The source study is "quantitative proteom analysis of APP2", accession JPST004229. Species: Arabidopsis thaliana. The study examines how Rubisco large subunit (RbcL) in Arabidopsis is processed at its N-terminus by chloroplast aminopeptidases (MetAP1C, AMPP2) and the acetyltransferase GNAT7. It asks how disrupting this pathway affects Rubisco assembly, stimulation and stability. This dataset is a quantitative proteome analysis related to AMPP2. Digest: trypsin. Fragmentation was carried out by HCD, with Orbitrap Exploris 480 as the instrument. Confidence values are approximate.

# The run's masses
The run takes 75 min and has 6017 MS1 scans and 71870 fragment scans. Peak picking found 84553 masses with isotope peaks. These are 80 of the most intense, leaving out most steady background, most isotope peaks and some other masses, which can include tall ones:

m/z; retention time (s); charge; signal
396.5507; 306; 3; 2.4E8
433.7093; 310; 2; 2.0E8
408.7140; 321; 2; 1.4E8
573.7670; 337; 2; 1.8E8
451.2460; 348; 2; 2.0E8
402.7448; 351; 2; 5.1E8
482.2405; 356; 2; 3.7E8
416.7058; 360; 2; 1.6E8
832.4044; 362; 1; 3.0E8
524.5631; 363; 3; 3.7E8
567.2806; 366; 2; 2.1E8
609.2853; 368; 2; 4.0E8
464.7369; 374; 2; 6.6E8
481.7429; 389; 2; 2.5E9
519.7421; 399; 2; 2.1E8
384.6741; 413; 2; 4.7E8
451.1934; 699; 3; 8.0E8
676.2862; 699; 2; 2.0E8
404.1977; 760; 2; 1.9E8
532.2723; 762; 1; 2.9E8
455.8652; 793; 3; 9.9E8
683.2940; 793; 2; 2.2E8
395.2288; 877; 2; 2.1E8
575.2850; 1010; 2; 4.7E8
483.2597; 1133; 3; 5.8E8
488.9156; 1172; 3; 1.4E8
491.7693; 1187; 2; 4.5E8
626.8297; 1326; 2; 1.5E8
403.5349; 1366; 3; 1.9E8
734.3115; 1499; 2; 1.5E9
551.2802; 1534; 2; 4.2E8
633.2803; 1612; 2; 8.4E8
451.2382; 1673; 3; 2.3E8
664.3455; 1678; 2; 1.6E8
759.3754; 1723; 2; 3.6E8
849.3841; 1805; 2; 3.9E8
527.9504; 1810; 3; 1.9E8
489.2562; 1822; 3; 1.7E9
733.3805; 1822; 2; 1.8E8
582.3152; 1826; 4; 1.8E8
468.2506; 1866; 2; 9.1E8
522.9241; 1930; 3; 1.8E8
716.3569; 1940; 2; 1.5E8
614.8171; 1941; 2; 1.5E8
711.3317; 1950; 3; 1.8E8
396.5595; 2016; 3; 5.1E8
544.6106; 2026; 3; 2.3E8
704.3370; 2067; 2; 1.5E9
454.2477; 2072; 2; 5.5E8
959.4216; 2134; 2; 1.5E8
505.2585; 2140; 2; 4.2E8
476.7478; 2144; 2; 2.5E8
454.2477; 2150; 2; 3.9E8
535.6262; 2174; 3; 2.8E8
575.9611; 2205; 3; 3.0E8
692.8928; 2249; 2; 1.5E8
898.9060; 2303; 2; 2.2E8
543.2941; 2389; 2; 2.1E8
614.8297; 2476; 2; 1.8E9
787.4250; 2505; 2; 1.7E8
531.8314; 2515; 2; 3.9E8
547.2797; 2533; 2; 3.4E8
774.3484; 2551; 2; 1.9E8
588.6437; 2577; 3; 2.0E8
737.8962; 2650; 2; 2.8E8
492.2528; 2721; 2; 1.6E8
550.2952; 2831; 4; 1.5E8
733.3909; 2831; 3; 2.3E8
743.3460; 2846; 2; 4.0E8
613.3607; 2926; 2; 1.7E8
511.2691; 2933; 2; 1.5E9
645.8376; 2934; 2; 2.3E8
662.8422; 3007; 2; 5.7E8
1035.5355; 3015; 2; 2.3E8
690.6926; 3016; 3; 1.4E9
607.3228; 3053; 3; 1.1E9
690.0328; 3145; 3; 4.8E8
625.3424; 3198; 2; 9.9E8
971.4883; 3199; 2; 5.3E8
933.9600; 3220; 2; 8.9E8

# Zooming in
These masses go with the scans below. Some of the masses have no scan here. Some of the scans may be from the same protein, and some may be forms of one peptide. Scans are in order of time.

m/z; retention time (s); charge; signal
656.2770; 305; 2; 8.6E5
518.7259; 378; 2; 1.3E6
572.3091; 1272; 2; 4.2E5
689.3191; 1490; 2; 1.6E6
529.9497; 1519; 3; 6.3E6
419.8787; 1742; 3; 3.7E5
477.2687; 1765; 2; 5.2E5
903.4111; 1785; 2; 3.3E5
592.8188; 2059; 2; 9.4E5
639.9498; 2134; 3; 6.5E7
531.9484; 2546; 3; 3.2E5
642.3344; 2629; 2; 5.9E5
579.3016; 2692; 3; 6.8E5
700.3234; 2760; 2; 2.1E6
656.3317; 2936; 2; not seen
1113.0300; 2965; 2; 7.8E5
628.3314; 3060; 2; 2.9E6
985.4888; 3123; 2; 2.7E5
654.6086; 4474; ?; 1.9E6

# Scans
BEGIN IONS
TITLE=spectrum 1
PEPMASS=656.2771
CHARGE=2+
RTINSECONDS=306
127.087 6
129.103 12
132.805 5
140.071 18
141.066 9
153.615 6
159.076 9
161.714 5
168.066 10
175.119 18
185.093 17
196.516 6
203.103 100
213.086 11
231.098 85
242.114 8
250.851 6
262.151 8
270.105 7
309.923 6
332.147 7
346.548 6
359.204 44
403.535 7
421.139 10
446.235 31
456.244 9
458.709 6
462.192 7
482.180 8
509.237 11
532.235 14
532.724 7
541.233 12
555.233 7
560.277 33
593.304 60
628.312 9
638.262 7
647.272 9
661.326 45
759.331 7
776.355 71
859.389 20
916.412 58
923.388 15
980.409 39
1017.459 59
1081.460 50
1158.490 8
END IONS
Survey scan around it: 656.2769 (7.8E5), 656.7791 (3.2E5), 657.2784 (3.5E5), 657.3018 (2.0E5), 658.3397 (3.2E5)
Ions assigned:
175.12 → y1 +R
262.15 → y2 +S
359.20 → y3 +P
446.24 → y4 +S
560.28 → y5 +N
661.33 → y6 +T
776.36 → y7 +D
923.39 → y8 +M(ox)
462.19 → y8++
980.41 → y9 +G
1081.46 → y10 +T
541.23 → y10++
231.10 → b2 +TE
332.15 → b3 +T
759.33 → y7-NH3
859.39 → y8-CH4SO
916.41 → y9-CH4SO
1017.46 → y10-CH4SO
509.24 → y10-CH4SO++
532.24 → y10-H2O++
532.72 → y10-NH3++
213.09 → b2-H2O
203.10 → a2
647.27 → precursor-H2O++
141.07 → int(TG-H2O)
159.08 → int(TG)
185.09 → int(SP)
421.14 → int(TGM(ox)D)
Ranked matches:
- TETGM(ox)DTNSPSR	firm, 99%
Protein: Low-temperature-induced 78 kDa protein (RD29A, Q06738)

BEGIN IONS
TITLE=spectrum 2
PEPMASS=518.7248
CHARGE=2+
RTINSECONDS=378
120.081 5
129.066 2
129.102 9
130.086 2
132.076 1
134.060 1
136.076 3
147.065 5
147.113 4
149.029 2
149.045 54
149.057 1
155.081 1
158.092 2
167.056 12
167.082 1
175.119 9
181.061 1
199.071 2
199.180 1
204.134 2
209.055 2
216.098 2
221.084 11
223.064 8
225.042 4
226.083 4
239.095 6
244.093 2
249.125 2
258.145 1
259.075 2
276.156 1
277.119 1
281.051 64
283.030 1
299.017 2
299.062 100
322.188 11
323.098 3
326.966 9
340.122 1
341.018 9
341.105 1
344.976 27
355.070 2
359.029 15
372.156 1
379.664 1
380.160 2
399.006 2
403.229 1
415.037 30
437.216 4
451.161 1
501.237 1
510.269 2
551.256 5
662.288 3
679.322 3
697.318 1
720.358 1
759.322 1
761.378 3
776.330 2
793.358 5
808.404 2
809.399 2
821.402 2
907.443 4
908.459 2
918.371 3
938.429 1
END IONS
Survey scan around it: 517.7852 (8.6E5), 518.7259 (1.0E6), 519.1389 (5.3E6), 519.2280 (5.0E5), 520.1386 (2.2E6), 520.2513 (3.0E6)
Ions assigned:
175.12 → y1 +R
322.19 → y2 +F
437.22 → y3 +D
551.26 → y4 +N
679.32 → y5 +Q
793.36 → y6 +N
244.09 → b2 +EN
158.09 → y1-NH3
662.29 → y5-NH3
776.33 → y6-NH3
226.08 → b2-H2O
340.12 → b3-H2O
341.11 → b3-NH3
216.10 → a2
120.08 → imm. F
Ranked matches:
- ENNQNDFR	good, 90%
Protein: Uncharacterized protein (At3g53560, A0A384KTJ9)

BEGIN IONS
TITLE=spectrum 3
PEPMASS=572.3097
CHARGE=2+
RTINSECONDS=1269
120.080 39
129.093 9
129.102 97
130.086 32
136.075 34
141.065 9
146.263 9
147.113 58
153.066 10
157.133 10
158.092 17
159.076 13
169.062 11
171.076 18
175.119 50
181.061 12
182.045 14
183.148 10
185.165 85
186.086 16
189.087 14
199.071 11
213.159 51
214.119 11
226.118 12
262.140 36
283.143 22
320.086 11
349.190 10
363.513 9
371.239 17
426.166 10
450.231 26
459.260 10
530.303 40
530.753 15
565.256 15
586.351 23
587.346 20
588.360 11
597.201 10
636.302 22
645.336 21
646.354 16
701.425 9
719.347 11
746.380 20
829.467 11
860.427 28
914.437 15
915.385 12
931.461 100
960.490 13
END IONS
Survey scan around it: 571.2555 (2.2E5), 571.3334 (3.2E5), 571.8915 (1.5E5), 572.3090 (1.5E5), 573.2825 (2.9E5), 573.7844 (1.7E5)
Ions assigned:
175.12 → y1 +R
459.26 → y4 +GNI
530.30 → y5 +A
645.34 → y6 +D
746.38 → y7 +T
860.43 → y8 +N
931.46 → y9 +A
213.16 → b2 +VI
158.09 → y1-NH3
914.44 → y9-NH3
185.17 → a2
Ranked matches:
- VIANTDAGNIR	firm, 99%
Protein: EG45-like domain containing protein 2 (EGC2, Q9ZV52)

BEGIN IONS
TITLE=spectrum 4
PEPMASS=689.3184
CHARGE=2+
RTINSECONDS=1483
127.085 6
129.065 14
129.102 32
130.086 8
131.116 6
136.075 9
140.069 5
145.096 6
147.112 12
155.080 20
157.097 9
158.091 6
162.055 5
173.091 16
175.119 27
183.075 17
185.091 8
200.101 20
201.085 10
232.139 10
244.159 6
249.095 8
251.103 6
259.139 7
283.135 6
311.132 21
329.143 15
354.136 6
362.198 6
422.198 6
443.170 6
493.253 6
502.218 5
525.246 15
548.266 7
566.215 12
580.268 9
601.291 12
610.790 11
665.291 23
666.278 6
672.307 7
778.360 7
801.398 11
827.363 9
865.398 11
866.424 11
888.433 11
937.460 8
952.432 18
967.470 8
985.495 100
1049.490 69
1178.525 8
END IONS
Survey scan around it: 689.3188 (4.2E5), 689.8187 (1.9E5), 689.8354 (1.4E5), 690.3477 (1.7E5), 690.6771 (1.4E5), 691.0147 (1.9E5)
Ions assigned:
175.12 → y1 +R
566.22 → y4 +DEM(ox)
665.29 → y5 +V
778.36 → y6 +I
865.40 → y7 +S
952.43 → y8 +S
1049.49 → y9 +P
525.25 → y9++
201.09 → b2 +EA
329.14 → b3 +Q
158.09 → y1-NH3
502.22 → y4-CH4SO
601.29 → y5-CH4SO
801.40 → y7-CH4SO
888.43 → y8-CH4SO
580.27 → y10-H2O++
183.08 → b2-H2O
311.13 → b3-H2O
173.09 → a2
Ranked matches:
- EAQPSSIVDEM(ox)R	firm, 99%
Protein: Eukaryotic translation initiation factor 6-2 (EIF6-2, Q9M060)

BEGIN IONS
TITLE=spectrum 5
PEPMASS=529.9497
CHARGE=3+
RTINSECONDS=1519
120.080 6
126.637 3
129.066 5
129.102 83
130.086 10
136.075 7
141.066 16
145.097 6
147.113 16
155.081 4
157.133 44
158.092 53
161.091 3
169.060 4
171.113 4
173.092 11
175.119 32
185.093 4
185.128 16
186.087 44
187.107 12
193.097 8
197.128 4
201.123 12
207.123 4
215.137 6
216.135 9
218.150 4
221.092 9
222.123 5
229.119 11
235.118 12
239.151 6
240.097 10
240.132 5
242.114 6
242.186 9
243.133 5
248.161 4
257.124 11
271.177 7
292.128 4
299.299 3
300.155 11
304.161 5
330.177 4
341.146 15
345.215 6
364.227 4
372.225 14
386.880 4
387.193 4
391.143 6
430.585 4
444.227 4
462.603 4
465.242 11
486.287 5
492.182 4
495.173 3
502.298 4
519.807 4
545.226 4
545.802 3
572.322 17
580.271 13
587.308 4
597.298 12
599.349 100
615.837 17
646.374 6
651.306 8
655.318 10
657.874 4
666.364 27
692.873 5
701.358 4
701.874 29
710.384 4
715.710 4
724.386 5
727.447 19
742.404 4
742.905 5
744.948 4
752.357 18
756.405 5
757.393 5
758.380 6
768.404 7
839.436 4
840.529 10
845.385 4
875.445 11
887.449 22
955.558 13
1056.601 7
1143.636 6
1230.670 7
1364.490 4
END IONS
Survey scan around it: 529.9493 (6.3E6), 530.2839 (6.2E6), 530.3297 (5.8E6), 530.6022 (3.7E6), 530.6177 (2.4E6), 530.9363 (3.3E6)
Ions assigned:
175.12 → y1 +R
304.16 → y2 +E
502.30 → y4 +VV
599.35 → y5 +P
727.45 → y6 +K
364.23 → y6++
840.53 → y7 +L
955.56 → y8 +D
1056.60 → y9 +T
1143.64 → y10 +S
572.32 → y10++
1230.67 → y11 +S
615.84 → y11++
666.36 → y12++ +T
701.87 → y13++ +A
186.09 → b2 +NA
257.12 → b3 +A
692.87 → y13-H2O++
169.06 → b2-NH3
240.10 → b3-NH3
341.15 → b4-NH3
158.09 → a2
145.10 → int(AT-CO)
155.08 → int(AT-H2O)
173.09 → int(AT)
197.13 → int(PV)
201.12 → int(DL-CO)
229.12 → int(DL)
242.19 → int(LK)
391.14 → int(SSTD)
Ranked matches:
- NAATSSTDLKPVVER	firm, 99%
Protein: Methylthioalkylmalate synthase 1, chloroplastic (MAM1, Q9FG67)

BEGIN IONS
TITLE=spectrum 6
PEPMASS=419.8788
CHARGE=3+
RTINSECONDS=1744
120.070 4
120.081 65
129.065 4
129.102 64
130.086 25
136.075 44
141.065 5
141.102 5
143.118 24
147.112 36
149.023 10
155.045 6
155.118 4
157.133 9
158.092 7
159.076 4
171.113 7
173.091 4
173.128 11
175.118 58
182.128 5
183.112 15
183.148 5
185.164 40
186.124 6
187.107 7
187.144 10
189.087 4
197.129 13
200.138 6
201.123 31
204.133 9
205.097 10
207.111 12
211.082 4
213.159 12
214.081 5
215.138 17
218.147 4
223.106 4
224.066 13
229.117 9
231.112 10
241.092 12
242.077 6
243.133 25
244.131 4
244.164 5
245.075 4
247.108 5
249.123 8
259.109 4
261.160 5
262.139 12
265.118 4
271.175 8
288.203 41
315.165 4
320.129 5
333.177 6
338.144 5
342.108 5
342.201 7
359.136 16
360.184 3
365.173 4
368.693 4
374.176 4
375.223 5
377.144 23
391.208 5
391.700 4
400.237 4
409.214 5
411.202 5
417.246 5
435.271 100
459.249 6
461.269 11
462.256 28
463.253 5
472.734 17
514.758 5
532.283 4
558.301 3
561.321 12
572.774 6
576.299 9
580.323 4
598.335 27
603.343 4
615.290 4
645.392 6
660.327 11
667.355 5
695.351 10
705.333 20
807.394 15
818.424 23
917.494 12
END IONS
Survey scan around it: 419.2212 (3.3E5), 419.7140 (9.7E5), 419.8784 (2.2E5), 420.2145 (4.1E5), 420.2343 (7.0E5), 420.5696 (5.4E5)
Ions assigned:
175.12 → y1 +R
288.20 → y2 +L
417.25 → y3 +E
660.33 → y5 +QD
807.39 → y6 +F
472.73 → y7++ +H
572.77 → y9++ +AE
158.09 → y1-NH3
271.18 → y2-NH3
157.13 → a2
120.08 → imm. F
Ranked matches:
- IAEHFQDELR	firm, 99%
Protein: Disease resistance RPP13-like protein 4 (RPP13L4, Q38834)

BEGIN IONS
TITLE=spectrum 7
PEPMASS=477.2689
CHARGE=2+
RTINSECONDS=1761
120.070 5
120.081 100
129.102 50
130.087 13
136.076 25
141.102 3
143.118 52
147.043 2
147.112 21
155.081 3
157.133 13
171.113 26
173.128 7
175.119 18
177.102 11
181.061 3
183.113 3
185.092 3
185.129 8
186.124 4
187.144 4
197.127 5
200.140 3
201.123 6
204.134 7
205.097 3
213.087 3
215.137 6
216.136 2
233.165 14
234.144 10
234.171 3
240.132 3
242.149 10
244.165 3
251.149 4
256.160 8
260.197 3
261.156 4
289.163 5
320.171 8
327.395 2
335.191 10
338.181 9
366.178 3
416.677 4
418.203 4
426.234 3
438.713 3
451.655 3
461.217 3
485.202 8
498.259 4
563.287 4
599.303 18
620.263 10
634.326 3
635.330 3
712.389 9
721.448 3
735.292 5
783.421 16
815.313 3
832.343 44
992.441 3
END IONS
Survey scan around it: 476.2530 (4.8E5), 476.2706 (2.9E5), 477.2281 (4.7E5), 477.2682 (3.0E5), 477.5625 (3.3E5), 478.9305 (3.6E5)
Ions assigned:
147.11 → y1 +K
234.14 → y2 +S
335.19 → y3 +T
498.26 → y4 +Y
599.30 → y5 +T
712.39 → y6 +I
783.42 → y7 +A
171.11 → b2 +GL
242.15 → b3 +A
129.10 → y1-H2O
130.09 → y1-NH3
216.14 → y2-H2O
143.12 → a2
136.08 → imm. Y
Ranked matches:
- GLAITYTSK	firm, 99%
Protein: Beta-fructofuranosidase, insoluble isoenzyme CWINV1 (CWINV1, Q43866)
Further peaks fit a co-eluting peptide: FLSIHPDSDENR/3 at m/z 477.23, with y1 175.12, y2 289.16, y3 418.20, y5 620.26, y6 735.29, y7 832.34

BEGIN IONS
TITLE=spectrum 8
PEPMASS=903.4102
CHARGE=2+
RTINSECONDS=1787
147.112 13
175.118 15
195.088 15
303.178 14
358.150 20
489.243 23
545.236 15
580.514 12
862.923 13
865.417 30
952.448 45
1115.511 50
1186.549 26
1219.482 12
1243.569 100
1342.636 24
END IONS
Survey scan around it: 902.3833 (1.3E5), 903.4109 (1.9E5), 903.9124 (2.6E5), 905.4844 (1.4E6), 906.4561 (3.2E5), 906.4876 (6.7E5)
Ions assigned:
175.12 → y1 +R
303.18 → y2 +Q
489.24 → y4 +GE
865.42 → y8
952.45 → y9 +S
1115.51 → y10 +Y
1186.55 → y11 +A
1243.57 → y12 +G
1342.64 → y13 +V
545.24 → b6-H2O
Ranked matches:
- GTGTM(ox)VGAYSGGYVGEQR	firm, 99%
Protein: Uncharacterized protein (A0MDJ6)

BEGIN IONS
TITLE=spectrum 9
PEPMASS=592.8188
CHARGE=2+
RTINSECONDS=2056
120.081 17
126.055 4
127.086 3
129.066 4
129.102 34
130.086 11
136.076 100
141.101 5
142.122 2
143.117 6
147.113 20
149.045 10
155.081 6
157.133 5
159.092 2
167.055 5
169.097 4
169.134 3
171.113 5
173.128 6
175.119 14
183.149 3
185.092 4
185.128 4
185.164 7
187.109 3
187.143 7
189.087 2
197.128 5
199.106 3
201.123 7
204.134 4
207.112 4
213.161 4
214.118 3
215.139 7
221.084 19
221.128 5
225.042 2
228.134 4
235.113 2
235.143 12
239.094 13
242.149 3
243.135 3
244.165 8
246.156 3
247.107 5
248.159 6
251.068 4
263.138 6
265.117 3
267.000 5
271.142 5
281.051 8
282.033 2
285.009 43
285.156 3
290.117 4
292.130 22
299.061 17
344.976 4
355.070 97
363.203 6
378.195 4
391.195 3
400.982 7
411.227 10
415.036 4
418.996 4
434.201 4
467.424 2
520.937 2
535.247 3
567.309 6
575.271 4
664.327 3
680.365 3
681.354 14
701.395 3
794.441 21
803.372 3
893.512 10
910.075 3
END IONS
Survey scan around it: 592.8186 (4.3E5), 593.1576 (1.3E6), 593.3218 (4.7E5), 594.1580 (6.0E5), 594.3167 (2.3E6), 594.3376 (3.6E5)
Ions assigned:
147.11 → y1 +K
248.16 → y2 +T
411.23 → y3 +Y
567.31 → y5 +GV
681.35 → y6 +N
794.44 → y7 +I
893.51 → y8 +V
129.07 → b2 +GA
292.13 → b3 +Y
391.20 → b4 +V
129.10 → y1-H2O
130.09 → y1-NH3
664.33 → y6-NH3
363.20 → a4
271.14 → int(NGV)
285.16 → int(ING)
434.20 → int(NGVY)
136.08 → imm. Y
Ranked matches:
- GAYVINGVYTK	firm, 99%
Protein: Methylthioalkylmalate synthase 1, chloroplastic (MAM1, Q9FG67)

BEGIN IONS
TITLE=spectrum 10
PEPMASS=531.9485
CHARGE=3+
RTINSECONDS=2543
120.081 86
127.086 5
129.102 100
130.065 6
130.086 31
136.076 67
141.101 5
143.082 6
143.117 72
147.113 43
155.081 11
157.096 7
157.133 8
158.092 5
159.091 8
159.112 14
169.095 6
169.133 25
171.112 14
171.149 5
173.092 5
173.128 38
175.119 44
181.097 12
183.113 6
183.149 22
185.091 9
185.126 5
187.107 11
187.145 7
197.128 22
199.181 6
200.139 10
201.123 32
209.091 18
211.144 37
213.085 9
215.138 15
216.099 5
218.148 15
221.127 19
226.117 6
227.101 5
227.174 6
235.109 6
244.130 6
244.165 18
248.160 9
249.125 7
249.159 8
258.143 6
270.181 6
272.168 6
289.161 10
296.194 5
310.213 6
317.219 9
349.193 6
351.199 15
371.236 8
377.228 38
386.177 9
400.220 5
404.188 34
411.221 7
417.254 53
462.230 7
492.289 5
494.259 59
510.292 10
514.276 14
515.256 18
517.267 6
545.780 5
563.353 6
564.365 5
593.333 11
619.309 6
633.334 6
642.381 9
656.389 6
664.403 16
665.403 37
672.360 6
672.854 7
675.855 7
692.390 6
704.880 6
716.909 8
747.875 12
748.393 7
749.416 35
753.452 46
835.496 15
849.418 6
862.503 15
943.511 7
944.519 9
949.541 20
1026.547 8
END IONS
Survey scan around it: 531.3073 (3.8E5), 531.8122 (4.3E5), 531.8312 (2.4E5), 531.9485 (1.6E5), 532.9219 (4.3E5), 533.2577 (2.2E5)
Ions assigned:
175.12 → y1 +R
272.17 → y2 +P
371.24 → y3 +V
943.51 → y8
545.78 → y9++ +M(ox)
675.86 → y11++ +FL
747.88 → y13++ +SG
187.11 → b2 +VS
244.13 → b3 +G
158.09 → y1-NH3
1026.55 → y9-CH4SO
169.10 → b2-H2O
226.12 → b3-H2O
159.11 → a2
120.08 → imm. F
Ranked matches:
- VSGFLM(ox)SDKLEVPR	good, 90%
Protein: Protein DEFECTIVE IN EXINE FORMATION 1 (DEX1, F4IYM4)
Further peaks fit a co-eluting peptide: ISLGVVPSYK/2 at m/z 531.81, with y1 147.11, b2 201.12, y4 494.26, y6 692.39, y7 749.42, b8 753.45, y8 862.50

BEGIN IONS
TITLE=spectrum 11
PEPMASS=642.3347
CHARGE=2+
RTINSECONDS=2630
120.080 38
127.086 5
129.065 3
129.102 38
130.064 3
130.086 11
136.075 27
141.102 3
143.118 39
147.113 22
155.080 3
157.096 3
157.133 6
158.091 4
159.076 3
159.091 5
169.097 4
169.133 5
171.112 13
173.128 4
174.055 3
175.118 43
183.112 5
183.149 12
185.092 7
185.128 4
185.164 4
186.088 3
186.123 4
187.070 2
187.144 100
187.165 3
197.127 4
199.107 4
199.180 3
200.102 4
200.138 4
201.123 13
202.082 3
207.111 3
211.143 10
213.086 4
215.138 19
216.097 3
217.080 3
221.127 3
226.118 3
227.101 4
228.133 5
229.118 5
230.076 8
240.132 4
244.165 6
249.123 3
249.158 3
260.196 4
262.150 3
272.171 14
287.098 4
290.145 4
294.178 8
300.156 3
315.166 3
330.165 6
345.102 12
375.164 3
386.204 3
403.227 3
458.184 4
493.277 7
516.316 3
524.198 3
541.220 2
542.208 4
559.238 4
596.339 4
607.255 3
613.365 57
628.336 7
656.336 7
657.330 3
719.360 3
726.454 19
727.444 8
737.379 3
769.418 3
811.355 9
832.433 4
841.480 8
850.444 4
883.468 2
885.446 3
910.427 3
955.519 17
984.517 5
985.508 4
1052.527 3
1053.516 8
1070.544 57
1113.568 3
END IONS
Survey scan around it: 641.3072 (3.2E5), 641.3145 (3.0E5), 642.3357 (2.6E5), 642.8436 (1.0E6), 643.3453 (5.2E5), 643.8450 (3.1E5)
Ions assigned:
147.11 → y1 +K
294.18 → y2 +F
493.28 → y4 +AQ
656.34 → y5 +Y
769.42 → y6 +L
883.47 → y7 +N
984.52 → y8 +T
1113.57 → y9 +E
171.11 → b2 +GI
300.16 → b3 +E
628.34 → b6 +TNL
129.10 → y1-H2O
130.09 → y1-NH3
143.12 → a2
120.08 → imm. F
136.08 → imm. Y
Ranked matches:
- GIETNLYAQFK	firm, 99%
Protein: Damage-control phosphatase At2g17340 (At2g17340, Q949P3)

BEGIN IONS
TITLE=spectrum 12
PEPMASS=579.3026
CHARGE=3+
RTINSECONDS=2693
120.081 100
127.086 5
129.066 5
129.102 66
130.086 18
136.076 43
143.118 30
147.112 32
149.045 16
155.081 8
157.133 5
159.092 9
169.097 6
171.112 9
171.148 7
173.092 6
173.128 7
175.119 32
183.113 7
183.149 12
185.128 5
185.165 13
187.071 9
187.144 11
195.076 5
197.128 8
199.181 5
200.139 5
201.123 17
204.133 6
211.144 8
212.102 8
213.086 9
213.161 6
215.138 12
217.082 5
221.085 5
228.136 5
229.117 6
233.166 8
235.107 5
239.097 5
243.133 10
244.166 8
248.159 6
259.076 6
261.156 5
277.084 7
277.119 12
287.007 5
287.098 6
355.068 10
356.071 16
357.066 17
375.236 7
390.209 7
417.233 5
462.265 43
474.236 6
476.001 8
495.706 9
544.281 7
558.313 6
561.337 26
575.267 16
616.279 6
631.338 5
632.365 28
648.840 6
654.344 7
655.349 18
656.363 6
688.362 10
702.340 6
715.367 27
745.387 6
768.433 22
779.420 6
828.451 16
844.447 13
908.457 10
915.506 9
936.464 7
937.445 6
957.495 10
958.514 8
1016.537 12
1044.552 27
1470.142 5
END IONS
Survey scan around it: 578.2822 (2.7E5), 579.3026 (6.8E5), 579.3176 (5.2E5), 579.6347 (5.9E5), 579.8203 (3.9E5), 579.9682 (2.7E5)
Ions assigned:
175.12 → y1 +R
375.24 → y3 +SI
462.27 → y4 +S
561.34 → y5 +V
632.37 → y6 +A
779.42 → y7 +M(ox)
390.21 → y7++
908.46 → y8 +E
715.37 → b6
828.45 → b7 +I
957.50 → b8 +E
Ranked matches:
- KTQEEVIEM(ox)AVSSIR	firm, 99%
Protein: Methylthioalkylmalate synthase 1, chloroplastic (MAM1, Q9FG67) (or a close relative)

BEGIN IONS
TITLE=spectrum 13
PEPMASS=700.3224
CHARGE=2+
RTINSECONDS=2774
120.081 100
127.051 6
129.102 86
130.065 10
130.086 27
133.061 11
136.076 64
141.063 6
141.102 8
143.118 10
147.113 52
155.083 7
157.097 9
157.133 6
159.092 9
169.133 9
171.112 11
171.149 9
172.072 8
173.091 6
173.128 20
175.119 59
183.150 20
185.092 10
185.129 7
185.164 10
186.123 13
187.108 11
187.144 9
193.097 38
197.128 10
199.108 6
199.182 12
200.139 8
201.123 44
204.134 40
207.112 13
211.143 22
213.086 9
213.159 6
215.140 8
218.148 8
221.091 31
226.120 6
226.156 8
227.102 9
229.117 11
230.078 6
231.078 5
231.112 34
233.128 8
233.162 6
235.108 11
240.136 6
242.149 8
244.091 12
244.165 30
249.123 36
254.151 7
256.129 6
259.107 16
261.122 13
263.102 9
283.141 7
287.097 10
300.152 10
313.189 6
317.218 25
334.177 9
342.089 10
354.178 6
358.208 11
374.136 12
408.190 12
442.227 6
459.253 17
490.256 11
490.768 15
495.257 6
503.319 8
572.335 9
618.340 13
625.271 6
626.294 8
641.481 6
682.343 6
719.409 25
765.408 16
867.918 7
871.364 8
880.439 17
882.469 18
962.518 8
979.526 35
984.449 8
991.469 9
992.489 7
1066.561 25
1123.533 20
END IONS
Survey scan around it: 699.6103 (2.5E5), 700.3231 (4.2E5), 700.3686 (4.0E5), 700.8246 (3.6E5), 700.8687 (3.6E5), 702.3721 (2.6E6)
Ions assigned:
147.11 → y1 +K
204.13 → y2 +G
317.22 → y3 +L
503.32 → y5 +SV
618.34 → y6 +D
765.41 → y7 +F
880.44 → y8 +D
1123.53 → y10 +DQ
129.10 → y1-H2O
130.09 → y1-NH3
186.12 → y2-H2O
187.11 → y2-NH3
991.47 → y9-NH3
259.11 → b2-H2O
374.14 → b3-H2O
249.12 → a2
120.08 → imm. F
Ranked matches:
- EFDQDFDSVLGK	firm, 99%
Protein: Low-temperature-induced 78 kDa protein (RD29A, Q06738)
Further peaks fit a co-eluting peptide: GYISPYFITNPK/2 at m/z 700.37, with b2 221.09, y2 244.17, b3 334.18, y3 358.21, y4 459.25, y5 572.34, y6 719.41, y7 882.47, y8 979.53, y9 1066.56

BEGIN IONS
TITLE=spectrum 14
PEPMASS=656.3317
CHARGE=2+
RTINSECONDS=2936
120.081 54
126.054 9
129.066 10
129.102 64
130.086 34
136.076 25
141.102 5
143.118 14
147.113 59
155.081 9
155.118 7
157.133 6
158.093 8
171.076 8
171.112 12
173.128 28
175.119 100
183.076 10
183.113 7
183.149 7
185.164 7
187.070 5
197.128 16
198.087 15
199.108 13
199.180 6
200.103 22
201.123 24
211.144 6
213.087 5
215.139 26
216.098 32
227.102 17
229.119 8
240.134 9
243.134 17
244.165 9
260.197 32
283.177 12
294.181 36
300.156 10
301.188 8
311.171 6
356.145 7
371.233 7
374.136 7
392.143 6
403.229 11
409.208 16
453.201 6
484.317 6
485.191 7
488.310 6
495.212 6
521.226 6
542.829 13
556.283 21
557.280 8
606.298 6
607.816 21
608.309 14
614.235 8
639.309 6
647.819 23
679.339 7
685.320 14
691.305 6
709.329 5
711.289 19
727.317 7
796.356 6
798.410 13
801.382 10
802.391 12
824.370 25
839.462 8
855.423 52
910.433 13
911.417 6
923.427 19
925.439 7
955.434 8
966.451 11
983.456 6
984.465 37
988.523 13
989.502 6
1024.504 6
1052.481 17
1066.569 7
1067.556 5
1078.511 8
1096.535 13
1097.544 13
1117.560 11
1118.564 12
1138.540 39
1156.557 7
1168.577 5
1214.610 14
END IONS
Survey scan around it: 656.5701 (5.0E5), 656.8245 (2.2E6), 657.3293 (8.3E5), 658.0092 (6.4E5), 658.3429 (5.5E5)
Ions assigned:
147.11 → y1 +K
260.20 → y2 +L
488.31 → y4 +VE
988.52 → y8
1117.56 → y9 +E
1214.61 → y10 +P
607.82 → y10++
453.20 → b4
711.29 → b6 +EE
824.37 → b7 +I
923.43 → b8 +V
1052.48 → b9 +E
129.10 → y1-H2O
130.09 → y1-NH3
371.23 → y3-H2O
647.82 → precursor-NH3++
356.15 → int(PEE)
485.19 → int(PEEE)
614.24 → int(PEEEE)
727.32 → int(PEEEEI)
1118.56 → y9 13C
Ranked matches:
- PPEEEEIVELK	good, 90%
Protein: Small ribosomal subunit protein uS9c (RPS9, Q9XJ27)

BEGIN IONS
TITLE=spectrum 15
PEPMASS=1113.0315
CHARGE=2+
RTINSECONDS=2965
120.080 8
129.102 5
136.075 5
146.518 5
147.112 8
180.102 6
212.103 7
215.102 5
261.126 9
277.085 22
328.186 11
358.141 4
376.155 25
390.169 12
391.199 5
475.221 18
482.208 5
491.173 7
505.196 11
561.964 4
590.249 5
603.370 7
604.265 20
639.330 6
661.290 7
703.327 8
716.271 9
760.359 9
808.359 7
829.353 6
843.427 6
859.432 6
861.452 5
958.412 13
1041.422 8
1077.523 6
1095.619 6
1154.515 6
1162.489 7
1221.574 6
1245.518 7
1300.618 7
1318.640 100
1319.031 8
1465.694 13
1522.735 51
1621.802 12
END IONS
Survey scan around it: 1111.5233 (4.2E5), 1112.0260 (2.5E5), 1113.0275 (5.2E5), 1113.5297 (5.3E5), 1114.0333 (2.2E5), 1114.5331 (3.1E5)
Ions assigned:
147.11 → y1 +K
603.37 → y5
861.45 → y7 +EE
1077.52 → y9 +SE
1221.57 → y11 +GS
1318.64 → y12 +P
1465.69 → y13 +F
1522.74 → y14 +G
1621.80 → y15 +V
215.10 → b2 +VD
328.19 → b3 +I
475.22 → b4 +M(ox)
604.27 → b5 +E
703.33 → b6 +V
760.36 → b7 +G
129.10 → y1-H2O
1300.62 → y12-H2O
639.33 → b6-CH4SO
843.43 → b8-CH4SO
261.13 → int(IM(ox))
277.09 → int(M(ox)E)
376.16 → int(DIM(ox))
390.17 → int(IM(ox)E)
505.20 → int(DIM(ox)E)
120.08 → imm. F
Ranked matches:
- VDIM(ox)EVGFPGSSEEELETIK	firm, 99%
Protein: Methylthioalkylmalate synthase 1, chloroplastic (MAM1, Q9FG67)

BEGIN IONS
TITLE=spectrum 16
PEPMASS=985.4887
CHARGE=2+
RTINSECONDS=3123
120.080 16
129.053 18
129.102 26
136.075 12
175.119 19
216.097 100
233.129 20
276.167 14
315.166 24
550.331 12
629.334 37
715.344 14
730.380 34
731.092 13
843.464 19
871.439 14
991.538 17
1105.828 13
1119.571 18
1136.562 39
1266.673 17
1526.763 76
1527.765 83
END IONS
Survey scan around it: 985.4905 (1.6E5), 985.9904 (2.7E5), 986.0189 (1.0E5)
Ions assigned:
175.12 → y1 +R
629.33 → y6
730.38 → y7 +T
843.46 → y8 +I
1119.57 → y10 +EF
1526.76 → y13 +PYF
216.10 → b2 +SQ
315.17 → b3 +V
120.08 → imm. F
136.08 → imm. Y
1527.77 → y13 13C
Ranked matches:
- SQVEPYFEFITPSNVGR	firm, 99%
Protein: Disease resistance RPP13-like protein 4 (RPP13L4, Q38834)

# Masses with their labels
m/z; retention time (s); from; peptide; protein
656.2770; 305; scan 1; TETGM(ox)DTNSPSR; RD29A
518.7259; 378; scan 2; ENNQNDFR; Uncharacterized protein (A0A384KTJ9)
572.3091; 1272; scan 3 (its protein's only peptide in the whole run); VIANTDAGNIR; EGC2 (rests on one peptide)
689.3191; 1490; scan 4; EAQPSSIVDEM(ox)R; EIF6-2
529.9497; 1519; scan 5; NAATSSTDLKPVVER; MAM1
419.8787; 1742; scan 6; IAEHFQDELR; RPP13L4
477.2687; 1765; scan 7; GLAITYTSK; CWINV1
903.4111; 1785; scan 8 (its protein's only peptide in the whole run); GTGTM(ox)VGAYSGGYVGEQR; Uncharacterized protein (A0MDJ6) (rests on one peptide)
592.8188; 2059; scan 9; GAYVINGVYTK; MAM1
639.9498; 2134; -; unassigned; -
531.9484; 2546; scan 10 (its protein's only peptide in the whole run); VSGFLM(ox)SDKLEVPR; DEX1 (rests on one peptide)
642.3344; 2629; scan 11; GIETNLYAQFK; At2g17340
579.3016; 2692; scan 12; KTQEEVIEM(ox)AVSSIR; MAM1 (or a close relative)
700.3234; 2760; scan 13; EFDQDFDSVLGK; RD29A
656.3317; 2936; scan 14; PPEEEEIVELK; RPS9
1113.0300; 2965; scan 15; VDIM(ox)EVGFPGSSEEELETIK; MAM1
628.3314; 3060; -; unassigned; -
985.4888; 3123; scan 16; SQVEPYFEFITPSNVGR; RPP13L4
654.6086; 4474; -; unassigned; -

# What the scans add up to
- Scans 1 and 13: 2 peptides of Low-temperature-induced 78 kDa protein (RD29A, Q06738). These scans cover residues 277-288 and 329-340 of its 710 residues.
- Scans 5, 9, 12 and 15: 4 peptides of Methylthioalkylmalate synthase 1, chloroplastic (MAM1, Q9FG67). These scans cover residues 56-70, 120-139, 202-216 and 342-352 of its 506 residues. 1 of the peptides could also come from a close relative.
- Scans 6 and 16: 2 peptides of Disease resistance RPP13-like protein 4 (RPP13L4, Q38834). These scans cover residues 127-143 and 382-391 of its 852 residues.